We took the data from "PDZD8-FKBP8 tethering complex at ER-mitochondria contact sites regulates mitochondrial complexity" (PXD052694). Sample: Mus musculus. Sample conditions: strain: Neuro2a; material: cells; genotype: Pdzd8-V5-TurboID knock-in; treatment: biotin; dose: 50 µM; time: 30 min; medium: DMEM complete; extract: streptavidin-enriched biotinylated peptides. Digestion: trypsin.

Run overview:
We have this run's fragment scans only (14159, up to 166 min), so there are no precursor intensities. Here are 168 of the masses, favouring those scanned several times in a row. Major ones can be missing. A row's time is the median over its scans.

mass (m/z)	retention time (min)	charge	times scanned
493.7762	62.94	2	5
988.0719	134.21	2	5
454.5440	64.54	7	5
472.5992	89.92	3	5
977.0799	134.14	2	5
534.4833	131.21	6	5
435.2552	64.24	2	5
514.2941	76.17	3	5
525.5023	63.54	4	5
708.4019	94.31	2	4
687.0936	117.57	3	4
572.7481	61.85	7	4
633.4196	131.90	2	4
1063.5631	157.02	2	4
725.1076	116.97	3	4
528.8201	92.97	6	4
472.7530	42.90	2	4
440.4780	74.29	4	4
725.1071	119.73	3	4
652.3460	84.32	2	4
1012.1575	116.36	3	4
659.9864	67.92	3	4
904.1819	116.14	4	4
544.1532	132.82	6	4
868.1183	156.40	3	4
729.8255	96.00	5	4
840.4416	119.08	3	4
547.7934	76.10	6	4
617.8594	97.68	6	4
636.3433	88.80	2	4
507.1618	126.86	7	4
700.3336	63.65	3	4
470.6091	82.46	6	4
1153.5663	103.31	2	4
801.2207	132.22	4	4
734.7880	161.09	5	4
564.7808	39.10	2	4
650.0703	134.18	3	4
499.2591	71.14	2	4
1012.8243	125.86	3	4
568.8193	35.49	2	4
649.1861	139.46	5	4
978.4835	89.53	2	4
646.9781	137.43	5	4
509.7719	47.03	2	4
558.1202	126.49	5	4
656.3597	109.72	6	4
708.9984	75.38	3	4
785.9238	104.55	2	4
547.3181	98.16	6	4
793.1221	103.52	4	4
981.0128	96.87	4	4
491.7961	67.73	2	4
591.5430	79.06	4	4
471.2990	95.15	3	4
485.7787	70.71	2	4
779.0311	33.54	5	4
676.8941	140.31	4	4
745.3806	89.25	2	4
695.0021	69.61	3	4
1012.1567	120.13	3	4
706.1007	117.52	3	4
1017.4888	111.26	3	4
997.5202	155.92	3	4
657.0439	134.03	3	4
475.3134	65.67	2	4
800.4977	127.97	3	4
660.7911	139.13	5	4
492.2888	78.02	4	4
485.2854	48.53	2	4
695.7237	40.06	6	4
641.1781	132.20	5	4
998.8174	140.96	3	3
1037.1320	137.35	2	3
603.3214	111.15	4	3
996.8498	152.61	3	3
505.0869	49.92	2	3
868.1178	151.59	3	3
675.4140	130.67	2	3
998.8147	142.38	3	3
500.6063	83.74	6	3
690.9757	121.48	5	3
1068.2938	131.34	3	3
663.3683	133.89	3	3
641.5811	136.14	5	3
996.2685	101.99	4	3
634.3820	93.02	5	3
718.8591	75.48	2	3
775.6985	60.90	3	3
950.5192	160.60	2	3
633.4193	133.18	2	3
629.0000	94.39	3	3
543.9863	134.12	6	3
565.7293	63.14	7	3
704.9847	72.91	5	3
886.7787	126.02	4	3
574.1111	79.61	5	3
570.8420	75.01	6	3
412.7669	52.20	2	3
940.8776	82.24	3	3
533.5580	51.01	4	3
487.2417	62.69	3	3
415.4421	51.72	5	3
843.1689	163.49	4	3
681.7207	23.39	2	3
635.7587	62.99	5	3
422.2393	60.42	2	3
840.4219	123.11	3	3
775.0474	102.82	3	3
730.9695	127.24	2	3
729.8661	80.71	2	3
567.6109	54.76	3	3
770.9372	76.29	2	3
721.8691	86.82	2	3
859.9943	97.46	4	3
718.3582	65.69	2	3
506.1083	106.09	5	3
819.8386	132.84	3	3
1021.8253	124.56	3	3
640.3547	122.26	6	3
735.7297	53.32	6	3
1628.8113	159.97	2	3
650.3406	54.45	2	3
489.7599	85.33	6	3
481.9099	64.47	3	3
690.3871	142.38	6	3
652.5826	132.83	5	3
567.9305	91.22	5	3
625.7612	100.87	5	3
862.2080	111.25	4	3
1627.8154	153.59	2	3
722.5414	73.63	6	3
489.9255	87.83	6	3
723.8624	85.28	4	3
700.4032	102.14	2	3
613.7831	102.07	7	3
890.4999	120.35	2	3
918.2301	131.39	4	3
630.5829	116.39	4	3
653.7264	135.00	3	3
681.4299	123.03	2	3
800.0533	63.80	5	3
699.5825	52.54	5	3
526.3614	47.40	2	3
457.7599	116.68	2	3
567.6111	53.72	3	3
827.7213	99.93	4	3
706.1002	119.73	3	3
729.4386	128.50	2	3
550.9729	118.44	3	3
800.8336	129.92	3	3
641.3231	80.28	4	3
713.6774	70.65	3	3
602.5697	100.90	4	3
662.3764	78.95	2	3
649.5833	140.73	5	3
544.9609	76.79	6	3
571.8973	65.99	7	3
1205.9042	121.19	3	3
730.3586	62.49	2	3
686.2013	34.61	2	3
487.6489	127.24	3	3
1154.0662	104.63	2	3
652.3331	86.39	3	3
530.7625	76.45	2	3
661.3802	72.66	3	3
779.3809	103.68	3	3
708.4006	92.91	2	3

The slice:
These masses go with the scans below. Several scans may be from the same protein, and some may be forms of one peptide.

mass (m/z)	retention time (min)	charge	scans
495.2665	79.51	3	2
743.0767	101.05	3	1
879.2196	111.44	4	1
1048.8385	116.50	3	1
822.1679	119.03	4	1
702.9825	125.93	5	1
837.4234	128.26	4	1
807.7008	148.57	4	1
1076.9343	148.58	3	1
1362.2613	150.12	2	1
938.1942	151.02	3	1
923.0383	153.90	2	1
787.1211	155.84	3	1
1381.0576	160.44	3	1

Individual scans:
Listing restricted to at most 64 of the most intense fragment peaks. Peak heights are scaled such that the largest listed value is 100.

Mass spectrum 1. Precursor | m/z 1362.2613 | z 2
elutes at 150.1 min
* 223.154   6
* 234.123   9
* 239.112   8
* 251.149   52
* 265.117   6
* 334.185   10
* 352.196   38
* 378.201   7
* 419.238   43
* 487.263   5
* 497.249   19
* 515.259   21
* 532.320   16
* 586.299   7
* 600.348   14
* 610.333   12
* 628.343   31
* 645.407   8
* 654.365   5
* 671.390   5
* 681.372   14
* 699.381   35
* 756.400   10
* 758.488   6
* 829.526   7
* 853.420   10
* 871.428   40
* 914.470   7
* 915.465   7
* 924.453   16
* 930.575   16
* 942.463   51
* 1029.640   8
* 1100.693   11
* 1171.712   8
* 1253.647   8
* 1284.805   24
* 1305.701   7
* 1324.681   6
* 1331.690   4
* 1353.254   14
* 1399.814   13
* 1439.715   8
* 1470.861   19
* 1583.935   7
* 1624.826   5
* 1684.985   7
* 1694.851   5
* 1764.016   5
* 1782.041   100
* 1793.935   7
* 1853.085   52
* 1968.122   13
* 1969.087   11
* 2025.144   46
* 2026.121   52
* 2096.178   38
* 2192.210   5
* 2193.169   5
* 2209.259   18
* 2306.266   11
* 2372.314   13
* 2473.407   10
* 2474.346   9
Explained peaks: 419.238: y3 +PFR; 532.320: y4 +L; 645.407: y5 +L; 758.488: y6 +L; 829.526: y7 +A; 930.575: y8 +T; 1029.640: y9 +V; 1171.712: y11 +AA; 1284.805: y12 +L; 1399.814: y13 +D; 1470.861: y14 +A; 1583.935: y15 +L; 1684.985: y16 +T; 1782.041: y17 +P; 1853.085: y18 +A; 1968.122: y19 +D; 2025.144: y20 +G; 2096.178: y21 +A; 2209.259: y22 +L; 2372.314: y23 +Y; 1305.701: y25²⁺ +HT; 251.149: b2 +LH; 352.196: b3 +T; 515.259: b4 +Y; 628.343: b5 +L; 699.381: b6 +A; 756.400: b7 +G; 871.428: b8 +D; 942.463: b9 +A; 1253.647: b12 +PTL; 1324.681: b13 +A; 1439.715: b14 +D; 1694.851: b17 +LAA; 1793.935: b18 +V; 2192.210: b22; 1764.016: y17-H2O; 334.185: b3-H2O; 497.249: b4-H2O; 610.333: b5-H2O; 681.372: b6-H2O; 853.420: b8-H2O; 924.453: b9-H2O; 223.154: a2; 487.263: a4; 600.348: a5; 914.470: a9; 1353.254: prec-H2O²⁺; 239.112: int HT; 265.117: int TY; 378.201: int TYL
Rank 1: LHTYLAGDAPTLADLAAVTALLLPFR (almost certain, 99%)
Protein: Valine--tRNA ligase (Vars1, Q9Z1Q9)

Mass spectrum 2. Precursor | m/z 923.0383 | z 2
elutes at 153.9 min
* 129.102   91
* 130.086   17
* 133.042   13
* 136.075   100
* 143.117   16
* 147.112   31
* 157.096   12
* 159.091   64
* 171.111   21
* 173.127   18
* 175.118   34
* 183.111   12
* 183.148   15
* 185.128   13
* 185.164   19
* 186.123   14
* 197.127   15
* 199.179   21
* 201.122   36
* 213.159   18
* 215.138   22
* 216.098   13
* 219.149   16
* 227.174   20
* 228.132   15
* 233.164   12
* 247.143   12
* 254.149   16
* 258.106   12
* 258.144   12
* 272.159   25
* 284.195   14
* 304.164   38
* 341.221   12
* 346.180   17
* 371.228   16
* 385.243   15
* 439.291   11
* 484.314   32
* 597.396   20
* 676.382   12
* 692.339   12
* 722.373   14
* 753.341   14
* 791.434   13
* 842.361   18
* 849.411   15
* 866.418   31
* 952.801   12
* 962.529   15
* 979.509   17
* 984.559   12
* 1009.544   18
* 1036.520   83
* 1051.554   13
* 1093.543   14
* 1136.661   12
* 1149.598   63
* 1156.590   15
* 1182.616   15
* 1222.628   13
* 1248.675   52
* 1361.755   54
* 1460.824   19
Explained peaks: 175.118: y1 +R; 346.180: y3 +GN; 753.341: y6 +FME; 866.418: y7 +I; 979.509: y8 +I; 1036.520: y9 +G; 1149.598: y10 +L; 1248.675: y11 +V; 1361.755: y12 +L; 1460.824: y13 +V; 272.159: b3 +TGL; 385.243: b4 +L; 484.314: b5 +V; 597.396: b6 +L; 254.149: b3-H2O; 284.195: int GLL
Rank 1: TGLLVLVLGIIFMEGNR (almost certain, 98%)
Protein: MAGE family member A13 (Magea13, Q99PA7)

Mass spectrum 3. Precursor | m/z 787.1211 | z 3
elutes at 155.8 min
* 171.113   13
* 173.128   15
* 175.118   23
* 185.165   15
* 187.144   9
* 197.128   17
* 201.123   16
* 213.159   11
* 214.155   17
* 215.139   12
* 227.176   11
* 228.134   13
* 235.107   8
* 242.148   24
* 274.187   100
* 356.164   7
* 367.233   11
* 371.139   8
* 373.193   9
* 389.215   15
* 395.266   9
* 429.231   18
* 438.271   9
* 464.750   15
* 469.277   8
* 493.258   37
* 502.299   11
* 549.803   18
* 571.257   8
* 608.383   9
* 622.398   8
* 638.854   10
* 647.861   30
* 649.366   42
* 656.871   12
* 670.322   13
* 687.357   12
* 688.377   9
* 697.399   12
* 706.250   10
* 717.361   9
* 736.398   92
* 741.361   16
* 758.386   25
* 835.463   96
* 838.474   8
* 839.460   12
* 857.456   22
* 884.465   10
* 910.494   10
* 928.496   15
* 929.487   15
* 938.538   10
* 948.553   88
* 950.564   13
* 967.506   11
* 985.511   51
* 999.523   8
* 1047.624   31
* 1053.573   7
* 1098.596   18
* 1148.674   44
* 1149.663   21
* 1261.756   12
Explained peaks: 175.118: y1 +R; 274.187: y2 +V; 389.215: y3 +D; 502.299: y4 +L; 649.366: y5 +F; 736.398: y6 +S; 835.463: y7 +V; 948.553: y8 +L; 1047.624: y9 +V; 1148.674: y10 +T; 1261.756: y11 +L; 950.564: y18²⁺; 242.148: b2 +QL; 373.193: b3 +M; 687.357: b6 +SQV; 758.386: b7 +A; 857.456: b8 +V; 928.496: b9 +A; 985.511: b10 +G; 1098.596: b11 +L; 356.164: b3-NH3; 571.257: b5-NH3; 670.322: b6-NH3; 741.361: b7-NH3; 910.494: b9-H2O; 967.506: b10-H2O; 214.155: a2; 171.113: int VA; 173.128: int TV-CO; 185.165: int VL-CO; 187.144: int LT-CO; 197.128: int LT-H2O; 201.123: int TV; 213.159: int VL; 215.139: int LT; 227.176: int LL; 228.134: int QV; 235.107: int SF
Rank 1: QLMSQVAVAGLLTVLVSFLDVR (almost certain, 99%)
Protein: 26S proteasome non-ATPase regulatory subunit 2 (Psmd2, Q8VDM4)

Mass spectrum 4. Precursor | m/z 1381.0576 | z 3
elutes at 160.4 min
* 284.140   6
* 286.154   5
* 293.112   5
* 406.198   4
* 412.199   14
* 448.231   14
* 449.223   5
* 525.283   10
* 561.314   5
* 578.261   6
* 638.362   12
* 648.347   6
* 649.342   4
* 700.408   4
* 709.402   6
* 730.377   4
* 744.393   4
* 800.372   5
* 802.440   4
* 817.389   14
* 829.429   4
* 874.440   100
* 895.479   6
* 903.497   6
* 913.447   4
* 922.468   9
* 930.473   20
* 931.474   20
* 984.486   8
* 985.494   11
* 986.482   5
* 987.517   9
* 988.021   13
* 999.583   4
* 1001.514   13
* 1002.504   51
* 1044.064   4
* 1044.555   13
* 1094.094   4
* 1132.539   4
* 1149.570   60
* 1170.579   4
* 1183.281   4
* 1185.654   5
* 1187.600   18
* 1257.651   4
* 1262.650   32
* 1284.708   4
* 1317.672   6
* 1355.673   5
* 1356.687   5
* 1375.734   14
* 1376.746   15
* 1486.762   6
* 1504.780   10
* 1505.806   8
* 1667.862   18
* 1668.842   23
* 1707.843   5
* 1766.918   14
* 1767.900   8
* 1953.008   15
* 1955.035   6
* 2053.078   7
Explained peaks: 448.231: y3 +WSR; 561.314: y4 +L; 648.347: y5 +S; 874.440: y7 +PE; 1002.504: y8 +Q; 1149.570: y9 +F; 1262.650: y10 +I; 1375.734: y11 +L; 1504.780: y12 +E; 1667.862: y13 +Y; 1766.918: y14 +V; 1953.008: y15 +W; 293.112: b2 +YE; 817.389: b6; 930.473: b7 +I; 1001.514: b8 +A; 1187.600: b9 +W; 1486.762: b12 +SVL; 1132.539: y9-NH3; 744.393: y12-NH3²⁺; 1317.672: y21-H2O²⁺; 800.372: b6-NH3; 913.447: b7-NH3; 984.486: b8-NH3; 1170.579: b9-NH3; 1355.673: b11-H2O; 1356.687: b11-NH3; 284.140: int PW; 286.154: int VW; 406.198: int YEL; 412.199: int PWQ; 449.223: int WVY; 525.283: int PWQL; 578.261: int WVYE; 709.402: int PWQLIA; 931.474: b7+i; 985.494: b8-NH3+i; 1376.746: y11+i
Rank 1: YEPWQLIAWSVLC(+57.02)TLLIVWVYELIFQPESLWSR as its M+3 isotope (almost certain, 99%)
Protein: Sphingosine-1-phosphate lyase 1 (Sgpl1, Q8R0X7)

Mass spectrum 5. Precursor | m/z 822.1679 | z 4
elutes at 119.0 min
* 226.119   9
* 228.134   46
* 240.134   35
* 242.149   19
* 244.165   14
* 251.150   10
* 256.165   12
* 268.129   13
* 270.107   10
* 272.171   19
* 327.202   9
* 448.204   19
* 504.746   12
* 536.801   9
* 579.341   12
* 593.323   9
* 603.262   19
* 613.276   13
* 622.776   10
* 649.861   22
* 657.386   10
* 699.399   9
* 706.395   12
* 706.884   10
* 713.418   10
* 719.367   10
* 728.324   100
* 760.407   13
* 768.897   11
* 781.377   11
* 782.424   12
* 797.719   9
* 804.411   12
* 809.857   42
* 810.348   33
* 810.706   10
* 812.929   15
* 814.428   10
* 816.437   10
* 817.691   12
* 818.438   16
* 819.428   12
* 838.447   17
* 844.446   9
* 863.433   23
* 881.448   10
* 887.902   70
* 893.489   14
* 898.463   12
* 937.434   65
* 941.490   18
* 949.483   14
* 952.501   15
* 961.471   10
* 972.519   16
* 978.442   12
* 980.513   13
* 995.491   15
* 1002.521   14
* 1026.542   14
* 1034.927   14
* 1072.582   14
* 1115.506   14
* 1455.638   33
Explained peaks: 272.171: y2 +PR; 603.262: y5 +C(+57.02)GN; 863.433: y7 +FI; 978.442: y8 +D; 1115.506: y9 +H; 1455.638: y12 +PDQ; 728.324: y12²⁺; 809.857: y13²⁺ +Y; 887.902: y15²⁺ +GV; 937.434: y16²⁺ +V; 657.386: b6; 972.519: b8 +WE; 649.861: b11²⁺ +VLN; 706.395: b12²⁺ +I; 613.276: y10-H2O²⁺; 270.107: b3-H2O; 228.134: int LN; 256.165: int VGV; 327.202: int VLN
Rank 1: ASEKKIWEVLNIVGVYPDQHDFIC(+57.02)GNPR as its M+1 isotope (highly likely, 90%)
Protein: MAGE family member A13 (Magea13, Q99PA7)

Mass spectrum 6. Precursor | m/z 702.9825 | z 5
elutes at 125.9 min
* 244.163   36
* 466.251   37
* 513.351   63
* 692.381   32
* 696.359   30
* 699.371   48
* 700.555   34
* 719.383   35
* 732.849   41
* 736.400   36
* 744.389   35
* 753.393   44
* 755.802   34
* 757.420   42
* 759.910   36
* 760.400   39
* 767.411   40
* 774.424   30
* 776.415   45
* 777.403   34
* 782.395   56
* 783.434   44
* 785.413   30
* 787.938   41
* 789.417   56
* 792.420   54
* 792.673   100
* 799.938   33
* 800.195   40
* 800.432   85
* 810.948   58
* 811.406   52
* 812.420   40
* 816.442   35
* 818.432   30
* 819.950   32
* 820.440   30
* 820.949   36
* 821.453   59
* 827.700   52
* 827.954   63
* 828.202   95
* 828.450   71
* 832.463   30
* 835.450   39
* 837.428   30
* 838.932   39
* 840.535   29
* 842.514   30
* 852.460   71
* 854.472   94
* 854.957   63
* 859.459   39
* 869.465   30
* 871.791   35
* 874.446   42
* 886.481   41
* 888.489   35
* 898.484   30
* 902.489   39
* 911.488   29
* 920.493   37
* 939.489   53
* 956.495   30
Explained peaks: 244.163: y2 +PK; 513.351: y4 +LR; 840.535: y7 +LVD; 810.948: y15²⁺; 854.472: y16²⁺ +S; 852.460: b16²⁺; 699.371: prec-NH3⁵⁺
Rank 1: NAQAMADALLKRGYSLVSGGTDTHLVLVDLRPK as its M+1 isotope (about even, 45%); or N(+0.98)AQAMADALLKRGYSLVSGGTDTHLVLVDLRPK (less likely, 10%); or NAQ(+0.98)AMADALLKRGYSLVSGGTDTHLVLVDLRPK (less likely, 5%)
Either deamidation, or the instrument picked a heavier isotope.
Protein: Serine hydroxymethyltransferase, mitochondrial (Shmt2, Q9CZN7), if the peptide is right

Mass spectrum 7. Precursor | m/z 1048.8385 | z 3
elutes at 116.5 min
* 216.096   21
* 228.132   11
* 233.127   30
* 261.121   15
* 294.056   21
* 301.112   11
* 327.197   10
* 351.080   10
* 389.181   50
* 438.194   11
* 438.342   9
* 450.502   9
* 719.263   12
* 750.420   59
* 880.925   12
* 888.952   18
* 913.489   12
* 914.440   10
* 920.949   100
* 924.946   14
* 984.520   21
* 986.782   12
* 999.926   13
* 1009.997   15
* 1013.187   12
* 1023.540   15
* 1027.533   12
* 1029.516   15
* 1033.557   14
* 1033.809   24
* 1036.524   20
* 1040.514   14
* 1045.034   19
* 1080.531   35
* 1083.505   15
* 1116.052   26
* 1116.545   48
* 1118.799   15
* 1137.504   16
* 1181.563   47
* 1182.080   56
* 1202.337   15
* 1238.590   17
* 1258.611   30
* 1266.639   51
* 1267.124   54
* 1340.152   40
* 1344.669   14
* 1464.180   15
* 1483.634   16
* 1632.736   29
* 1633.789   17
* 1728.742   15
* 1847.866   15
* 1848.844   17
Explained peaks: 750.420: y6; 913.489: y7 +Y; 984.520: y8 +A; 1344.669: y11 +SC(+57.02)I; 1632.736: y14 +GC(+57.02)A; 880.925: y15²⁺ +K; 1847.866: y16 +S; 1045.034: y19²⁺ +AAV; 1080.531: y20²⁺ +A; 1116.052: y21²⁺ +A; 1181.563: y22²⁺ +M; 1266.639: y24²⁺ +GL; 1340.152: y25²⁺ +F; 301.112: b4-H2O; 1116.545: y21²⁺+i
Rank 1: SSSGFFGLMAAAAVSKGC(+57.02)ASC(+57.02)IAYPHEVIR (highly likely, 90%)
Protein: Solute carrier family 25 member 33 (Slc25a33, Q3TZX3)

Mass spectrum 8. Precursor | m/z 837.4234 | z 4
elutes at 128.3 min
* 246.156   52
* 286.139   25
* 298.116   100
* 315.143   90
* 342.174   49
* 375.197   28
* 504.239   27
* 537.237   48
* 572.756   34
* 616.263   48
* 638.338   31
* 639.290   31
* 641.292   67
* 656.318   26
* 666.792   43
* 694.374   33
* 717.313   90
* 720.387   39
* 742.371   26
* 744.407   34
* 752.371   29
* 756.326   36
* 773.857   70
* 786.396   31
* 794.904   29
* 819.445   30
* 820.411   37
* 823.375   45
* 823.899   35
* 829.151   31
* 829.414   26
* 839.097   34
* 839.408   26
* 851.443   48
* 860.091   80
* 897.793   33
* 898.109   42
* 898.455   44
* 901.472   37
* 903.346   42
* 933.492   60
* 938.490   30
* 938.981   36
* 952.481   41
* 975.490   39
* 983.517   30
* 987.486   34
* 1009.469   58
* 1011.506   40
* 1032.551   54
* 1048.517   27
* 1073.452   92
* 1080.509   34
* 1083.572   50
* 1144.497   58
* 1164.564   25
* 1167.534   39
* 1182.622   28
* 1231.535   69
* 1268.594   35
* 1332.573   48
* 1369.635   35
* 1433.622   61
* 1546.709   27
Explained peaks: 246.156: y2 +AR; 375.197: y3 +E; 504.239: y4 +E; 641.292: y5 +H; 756.326: y6 +D; 903.346: y7 +M(+15.99); 1073.452: y9 +GI; 537.237: y9²⁺; 1144.497: y10 +A; 572.756: y10²⁺; 1231.535: y11 +S; 616.263: y11²⁺; 1332.573: y12 +T; 666.792: y12²⁺; 1433.622: y13 +T; 717.313: y13²⁺; 1546.709: y14 +L; 773.857: y14²⁺; 860.091: y23³⁺; 897.793: y24³⁺ +L; 1011.506: y27³⁺ +NNL; 315.143: b2 +WQ; 656.318: b5 +NNL; 794.904: b13²⁺; 851.443: b14²⁺ +I; 1009.469: y9-CH4SO; 1080.509: y10-CH4SO; 1167.534: y11-CH4SO; 1369.635: y13-CH4SO; 298.116: b2-NH3; 639.290: b5-NH3; 752.371: b6-NH3; 786.396: b13-NH3²⁺; 342.174: int NNL
Rank 1: WQNNLLPSRQFGFIVLTTSAGIM(+15.99)DHEEAR (almost certain, 99%)
Protein: Small ribosomal subunit protein uS8 (Rps15a, P62245)

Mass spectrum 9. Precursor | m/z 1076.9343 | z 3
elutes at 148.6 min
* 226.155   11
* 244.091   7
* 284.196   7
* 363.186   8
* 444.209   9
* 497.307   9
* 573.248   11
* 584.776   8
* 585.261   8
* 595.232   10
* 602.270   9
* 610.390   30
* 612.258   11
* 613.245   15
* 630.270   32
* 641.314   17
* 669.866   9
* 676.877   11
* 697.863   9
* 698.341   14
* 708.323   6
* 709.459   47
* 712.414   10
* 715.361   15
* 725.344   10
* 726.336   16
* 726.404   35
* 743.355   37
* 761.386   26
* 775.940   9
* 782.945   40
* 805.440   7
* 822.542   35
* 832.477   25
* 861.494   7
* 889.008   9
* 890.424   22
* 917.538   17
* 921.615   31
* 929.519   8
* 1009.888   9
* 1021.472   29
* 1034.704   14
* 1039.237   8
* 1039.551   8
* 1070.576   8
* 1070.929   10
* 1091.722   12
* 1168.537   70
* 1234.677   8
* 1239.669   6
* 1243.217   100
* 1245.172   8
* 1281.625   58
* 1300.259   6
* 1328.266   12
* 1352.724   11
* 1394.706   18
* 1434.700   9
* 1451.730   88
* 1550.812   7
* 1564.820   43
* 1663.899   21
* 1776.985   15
Explained peaks: 363.186: y3 +SEK; 761.386: y7; 890.424: y8 +E; 1021.472: y9 +M; 1168.537: y10 +F; 584.776: y10²⁺; 1281.625: y11 +I; 641.314: y11²⁺; 1394.706: y12 +I; 697.863: y12²⁺; 1451.730: y13 +G; 1564.820: y14 +L; 1663.899: y15 +V; 1776.985: y16 +L; 1243.217: y23²⁺; 1328.266: y25²⁺ +GI; 1009.888: y28³⁺ +NEE; 444.209: b4; 573.248: b5 +E; 630.270: b6 +G; 743.355: b7 +I; 1239.669: b12; 1352.724: b13 +L; 676.877: b13²⁺; 726.404: b14²⁺ +V; 782.945: b15²⁺ +L; 832.477: b16²⁺ +V; 917.538: b18²⁺ +LG; 1434.700: y13-NH3; 929.519: y17-H2O²⁺; 1234.677: y23-NH3²⁺; 612.258: b6-H2O; 613.245: b6-NH3; 725.344: b7-H2O; 726.336: b7-NH3; 715.361: a7; 1070.576: prec-H2O³⁺; 1070.929: prec-NH3³⁺; 226.155: int PK; 244.091: int NE; 284.196: int GLL; 497.307: int PKTGL; 610.390: int PKTGLL
Rank 1: ISNEEGIPKTGLLVLVLGIIFMEGNRASEK as its M+1 isotope (almost certain, 99%)
Protein: MAGE family member A13 (Magea13, Q99PA7)

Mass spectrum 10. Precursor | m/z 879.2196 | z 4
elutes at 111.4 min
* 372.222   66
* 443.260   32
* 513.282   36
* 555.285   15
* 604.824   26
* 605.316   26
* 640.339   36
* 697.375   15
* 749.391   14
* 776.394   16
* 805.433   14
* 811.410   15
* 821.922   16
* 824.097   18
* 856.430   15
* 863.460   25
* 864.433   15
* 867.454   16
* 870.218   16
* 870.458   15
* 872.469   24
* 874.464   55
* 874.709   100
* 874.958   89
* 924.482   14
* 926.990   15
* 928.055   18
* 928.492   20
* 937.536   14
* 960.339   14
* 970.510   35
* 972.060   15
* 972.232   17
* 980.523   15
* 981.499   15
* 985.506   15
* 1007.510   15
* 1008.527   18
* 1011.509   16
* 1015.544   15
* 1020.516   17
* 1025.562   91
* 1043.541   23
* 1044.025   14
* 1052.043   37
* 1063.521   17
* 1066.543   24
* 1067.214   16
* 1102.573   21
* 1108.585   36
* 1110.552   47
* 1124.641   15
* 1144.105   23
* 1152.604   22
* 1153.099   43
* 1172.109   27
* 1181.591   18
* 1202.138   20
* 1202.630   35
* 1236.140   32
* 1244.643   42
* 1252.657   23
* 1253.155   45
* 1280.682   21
Explained peaks: 372.222: y3 +PQK; 443.260: y4 +A; 928.492: y9; 1025.562: y10 +P; 513.282: y10²⁺; 926.990: y18²⁺; 970.510: y19²⁺ +S; 1052.043: y20²⁺ +Y; 1108.585: y21²⁺ +L; 1144.105: y22²⁺ +A; 1244.643: b23²⁺; 1008.527: y10-NH3; 776.394: y15-NH3²⁺; 1043.541: y20-NH3²⁺; 811.410: b7-NH3; 924.482: b8-NH3; 980.523: b9-H2O; 981.499: b9-NH3; 1110.552: b10-NH3; 555.285: b10-H2O²⁺; 604.824: b11-H2O²⁺; 605.316: b11-NH3²⁺; 640.339: b12-H2O²⁺; 697.375: b13-NH3²⁺; 821.922: b15-H2O²⁺; 1007.510: b19-H2O²⁺; 1172.109: b22-NH3²⁺; 1236.140: b23-NH3²⁺; 874.464: prec-H2O⁴⁺; 874.709: prec-NH3⁴⁺; 874.958: prec-NH3⁴⁺+i
Rank 1: QPEFRAVLGEVALYSGARSVTQQPGSEVIAPQK as its M+1 isotope (highly likely, 90%)
Protein: Valine--tRNA ligase (Vars1, Q9Z1Q9)

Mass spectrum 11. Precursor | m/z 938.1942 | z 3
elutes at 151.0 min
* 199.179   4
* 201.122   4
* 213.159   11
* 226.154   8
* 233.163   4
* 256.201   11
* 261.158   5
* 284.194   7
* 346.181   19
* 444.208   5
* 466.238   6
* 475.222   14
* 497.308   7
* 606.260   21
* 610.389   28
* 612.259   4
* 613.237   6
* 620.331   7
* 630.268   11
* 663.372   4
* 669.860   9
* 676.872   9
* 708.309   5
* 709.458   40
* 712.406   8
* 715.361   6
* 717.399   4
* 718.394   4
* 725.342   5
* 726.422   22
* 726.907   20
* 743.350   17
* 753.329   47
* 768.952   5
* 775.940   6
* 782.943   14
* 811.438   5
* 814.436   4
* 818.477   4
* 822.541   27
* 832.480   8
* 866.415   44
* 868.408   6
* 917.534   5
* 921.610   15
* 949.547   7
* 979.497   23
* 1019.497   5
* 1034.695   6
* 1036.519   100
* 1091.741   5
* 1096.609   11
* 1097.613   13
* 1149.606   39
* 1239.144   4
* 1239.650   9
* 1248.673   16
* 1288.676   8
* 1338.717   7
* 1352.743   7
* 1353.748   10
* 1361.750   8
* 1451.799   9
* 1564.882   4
Compared with scan 2, this peptide measures about 967.50 Da heavier. The peaks in common include scan 2's y3, y6, y7, y8, y9, y10, y11 and y12. Shifted by that mass: that scan's b3 to 1239.650 (b12 here), b4 to 1352.743 (b13 here), b5 to 1451.799 (b14 here), b6 to 1564.882 (b15 here).
Explained peaks: 346.181: y3 +GNR; 475.222: y4 +E; 606.260: y5 +M; 753.329: y6 +F; 866.415: y7 +I; 979.497: y8 +I; 1036.519: y9 +G; 1149.606: y10 +L; 1248.673: y11 +V; 1361.750: y12 +L; 201.122: b2 +IS; 444.208: b4 +NE; 630.268: b6 +EG; 743.350: b7 +I; 1239.650: b12; 620.331: b12²⁺; 1352.743: b13 +L; 676.872: b13²⁺; 1451.799: b14 +V; 1564.882: b15 +L; 782.943: b15²⁺; 832.480: b16²⁺ +V; 917.534: b18²⁺ +LG; 1019.497: y9-NH3; 612.259: b6-H2O; 613.237: b6-NH3; 725.342: b7-H2O; 717.399: b14-H2O²⁺; 715.361: a7; 213.159: int LV; 226.154: int PK; 233.163: int IF-CO; 261.158: int IF; 284.194: int GLL; 497.308: int PKTGL; 610.389: int PKTGLL; 1353.748: b13+i
Rank 1: ISNEEGIPKTGLLVLVLGIIFMEGNR (almost certain, 99%)
Protein: MAGE family member A13 (Magea13, Q99PA7)

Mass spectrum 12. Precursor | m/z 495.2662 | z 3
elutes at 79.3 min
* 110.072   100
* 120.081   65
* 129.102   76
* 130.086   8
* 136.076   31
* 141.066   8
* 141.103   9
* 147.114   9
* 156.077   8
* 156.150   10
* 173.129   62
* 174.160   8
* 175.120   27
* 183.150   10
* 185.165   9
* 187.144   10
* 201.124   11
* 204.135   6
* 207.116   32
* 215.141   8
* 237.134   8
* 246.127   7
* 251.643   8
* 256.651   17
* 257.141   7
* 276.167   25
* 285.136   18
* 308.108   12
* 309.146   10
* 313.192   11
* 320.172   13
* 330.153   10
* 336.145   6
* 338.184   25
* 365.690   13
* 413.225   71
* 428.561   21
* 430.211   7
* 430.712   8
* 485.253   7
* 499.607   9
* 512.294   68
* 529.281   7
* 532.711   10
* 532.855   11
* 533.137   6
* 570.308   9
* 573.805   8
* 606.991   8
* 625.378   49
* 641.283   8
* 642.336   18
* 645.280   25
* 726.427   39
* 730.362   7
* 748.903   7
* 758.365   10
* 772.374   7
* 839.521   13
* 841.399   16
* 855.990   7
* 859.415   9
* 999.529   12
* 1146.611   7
Explained peaks: 175.120: y1 +R; 276.167: y2 +T; 413.225: y3 +H; 207.116: y3²⁺; 512.294: y4 +V; 256.651: y4²⁺; 625.378: y5 +L; 313.192: y5²⁺; 726.427: y6 +T; 839.521: y7 +I; 999.529: y8 +C(+57.02); 1146.611: y9 +F; 573.805: y9²⁺; 642.336: y10²⁺ +H; 428.561: y10³⁺; 201.124: b2 +SI; 338.184: b3 +H; 485.253: b4 +F; 645.280: b5 +C(+57.02); 758.365: b6 +I; 859.415: b7 +T; 430.211: b7²⁺; 320.172: b3-H2O; 841.399: b7-H2O; 173.129: a2; 187.144: int IT-CO; 215.141: int IT; 237.134: int VH; 257.141: int HF-CO; 285.136: int HF; 308.108: int FC(+57.02); 110.072: imm(H); 120.081: imm(F)
Rank 1: SIHFC(+57.02)ITLVHTR (almost certain, 99%)
Protein: Sphingosine-1-phosphate lyase 1 (Sgpl1, Q8R0X7)

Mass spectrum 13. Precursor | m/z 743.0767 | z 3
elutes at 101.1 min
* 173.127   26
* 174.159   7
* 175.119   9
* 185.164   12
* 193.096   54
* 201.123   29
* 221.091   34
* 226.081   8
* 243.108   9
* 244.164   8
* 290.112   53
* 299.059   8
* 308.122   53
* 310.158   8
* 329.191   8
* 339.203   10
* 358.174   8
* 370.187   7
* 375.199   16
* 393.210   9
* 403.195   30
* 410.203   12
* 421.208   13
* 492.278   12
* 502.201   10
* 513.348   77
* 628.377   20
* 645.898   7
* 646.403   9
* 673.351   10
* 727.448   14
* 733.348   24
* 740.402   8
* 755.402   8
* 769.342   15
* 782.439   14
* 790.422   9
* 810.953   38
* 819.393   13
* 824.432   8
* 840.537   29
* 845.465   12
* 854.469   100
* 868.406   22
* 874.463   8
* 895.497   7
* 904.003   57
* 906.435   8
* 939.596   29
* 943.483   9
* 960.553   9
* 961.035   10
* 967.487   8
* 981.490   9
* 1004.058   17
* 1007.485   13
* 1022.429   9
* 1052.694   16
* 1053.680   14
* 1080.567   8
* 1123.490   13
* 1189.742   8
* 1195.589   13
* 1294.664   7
Explained peaks: 244.164: y2 +PK; 513.348: y4 +LR; 628.377: y5 +D; 727.448: y6 +V; 840.537: y7 +L; 939.596: y8 +V; 1052.694: y9 +L; 1189.742: y10 +H; 645.898: y11²⁺ +T; 782.439: y14²⁺ +GTD; 810.953: y15²⁺ +G; 854.469: y16²⁺ +S; 904.003: y17²⁺ +V; 960.553: y18²⁺ +L; 1004.058: y19²⁺ +S; 221.091: b2 +GY; 308.122: b3 +S; 421.208: b4 +L; 845.465: y16-H2O²⁺; 895.497: y17-NH3²⁺; 290.112: b3-H2O; 403.195: b4-H2O; 193.096: a2; 393.210: a4; 173.127: int SL-CO; 201.123: int SL; 646.403: y11²⁺+i
Rank 1: GYSLVSGGTDTHLVLVDLRPK (almost certain, 99%)
Protein: Serine hydroxymethyltransferase, mitochondrial (Shmt2, Q9CZN7)

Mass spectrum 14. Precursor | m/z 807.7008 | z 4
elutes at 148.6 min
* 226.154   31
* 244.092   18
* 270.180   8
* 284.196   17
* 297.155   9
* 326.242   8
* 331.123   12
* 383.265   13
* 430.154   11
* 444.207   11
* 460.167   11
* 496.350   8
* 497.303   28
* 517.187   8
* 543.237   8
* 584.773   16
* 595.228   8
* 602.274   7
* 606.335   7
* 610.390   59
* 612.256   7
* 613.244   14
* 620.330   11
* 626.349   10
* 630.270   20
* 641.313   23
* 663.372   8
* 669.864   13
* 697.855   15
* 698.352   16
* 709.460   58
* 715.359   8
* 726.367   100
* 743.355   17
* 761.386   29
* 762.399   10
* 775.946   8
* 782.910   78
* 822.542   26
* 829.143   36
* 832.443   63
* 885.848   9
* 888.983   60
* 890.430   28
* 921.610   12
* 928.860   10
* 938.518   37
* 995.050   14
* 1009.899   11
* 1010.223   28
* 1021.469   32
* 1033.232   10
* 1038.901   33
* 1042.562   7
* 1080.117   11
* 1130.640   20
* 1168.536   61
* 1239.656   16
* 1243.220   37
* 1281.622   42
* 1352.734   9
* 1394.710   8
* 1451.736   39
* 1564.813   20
Against scan 11, the neutral mass is about 415.21 Da heavier. Recurring here: that scan's b4, b6, b7, b12, b12²⁺ and b13. Shifted by that mass: that scan's y3 to 761.386 (y7 here), y4 to 890.430 (y8 here), y5 to 1021.469 (y9 here), y6 to 1168.536 (y10 here), y7 to 1281.622 (y11 here).
Explained peaks: 761.386: y7; 890.430: y8 +E; 1021.469: y9 +M; 1168.536: y10 +F; 584.773: y10²⁺; 1281.622: y11 +I; 641.313: y11²⁺; 1394.710: y12 +I; 697.855: y12²⁺; 1451.736: y13 +G; 726.367: y13²⁺; 1564.813: y14 +L; 782.910: y14²⁺; 832.443: y15²⁺ +V; 888.983: y16²⁺ +L; 938.518: y17²⁺ +V; 1080.117: y20²⁺ +GLL; 1130.640: y21²⁺ +T; 1243.220: y23²⁺ +PK; 829.143: y23³⁺; 885.848: y25³⁺ +GI; 928.860: y26³⁺ +E; 1038.901: y29³⁺ +SNE; 444.207: b4; 630.270: b6 +EG; 743.355: b7 +I; 1239.656: b12; 620.330: b12²⁺; 1352.734: b13 +L; 297.155: b3-H2O; 612.256: b6-H2O; 613.244: b6-NH3; 602.274: a6; 715.359: a7; 226.154: int PK; 244.092: int NE; 270.180: int VLG; 284.196: int GLL; 326.242: int LLV; 331.123: int SNE; 383.265: int GLLV; 430.154: int NEEG; 460.167: int SNEE; 497.303: int PKTGL; 610.390: int PKTGLL; 698.352: y12²⁺+i
Rank 1: ISNEEGIPKTGLLVLVLGIIFMEGNRASEK (almost certain, 99%)
Protein: MAGE family member A13 (Magea13, Q99PA7)

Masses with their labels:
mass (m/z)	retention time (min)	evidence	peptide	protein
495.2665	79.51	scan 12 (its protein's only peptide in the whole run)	SIHFC(+57.02)ITLVHTR	Sgpl1 (rests on one peptide)
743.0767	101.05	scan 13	GYSLVSGGTDTHLVLVDLRPK	Shmt2
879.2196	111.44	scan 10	QPEFRAVLGEVALYSGARSVTQQPGSEVIAPQK as its M+1 isotope	Vars1
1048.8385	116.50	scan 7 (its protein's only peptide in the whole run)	SSSGFFGLMAAAAVSKGC(+57.02)ASC(+57.02)IAYPHEVIR	Slc25a33 (rests on one peptide)
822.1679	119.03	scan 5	ASEKKIWEVLNIVGVYPDQHDFIC(+57.02)GNPR as its M+1 isotope	Magea13
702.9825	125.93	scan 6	NAQAMADALLKRGYSLVSGGTDTHLVLVDLRPK as its M+1 isotope (only a guess)	Shmt2, if the peptide is right
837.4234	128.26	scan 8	WQNNLLPSRQFGFIVLTTSAGIM(+15.99)DHEEAR	Rps15a
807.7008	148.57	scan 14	ISNEEGIPKTGLLVLVLGIIFMEGNRASEK	Magea13
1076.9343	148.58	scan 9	ISNEEGIPKTGLLVLVLGIIFMEGNRASEK as its M+1 isotope	Magea13
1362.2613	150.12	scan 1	LHTYLAGDAPTLADLAAVTALLLPFR	Vars1
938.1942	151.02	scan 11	ISNEEGIPKTGLLVLVLGIIFMEGNR	Magea13
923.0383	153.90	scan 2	TGLLVLVLGIIFMEGNR	Magea13
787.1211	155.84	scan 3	QLMSQVAVAGLLTVLVSFLDVR	Psmd2
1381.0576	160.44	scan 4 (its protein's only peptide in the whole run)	YEPWQLIAWSVLC(+57.02)TLLIVWVYELIFQPESLWSR as its M+3 isotope	Sgpl1 (rests on one peptide)

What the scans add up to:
- Scans 1 and 10: 2 peptides of Valine--tRNA ligase (Vars1, Q9Z1Q9). These scans cover residues 148-173 and 197-229 of its 1263 residues.
- Scans 2, 5, 9, 11 and 14: 4 peptides of MAGE family member A13 (Magea13, Q99PA7). These scans cover residues 165-218 of its 320 residues.
- Scans 4 and 12: 2 peptides of Sphingosine-1-phosphate lyase 1 (Sgpl1, Q8R0X7). These scans cover residues 37-69 and 482-493 of its 568 residues.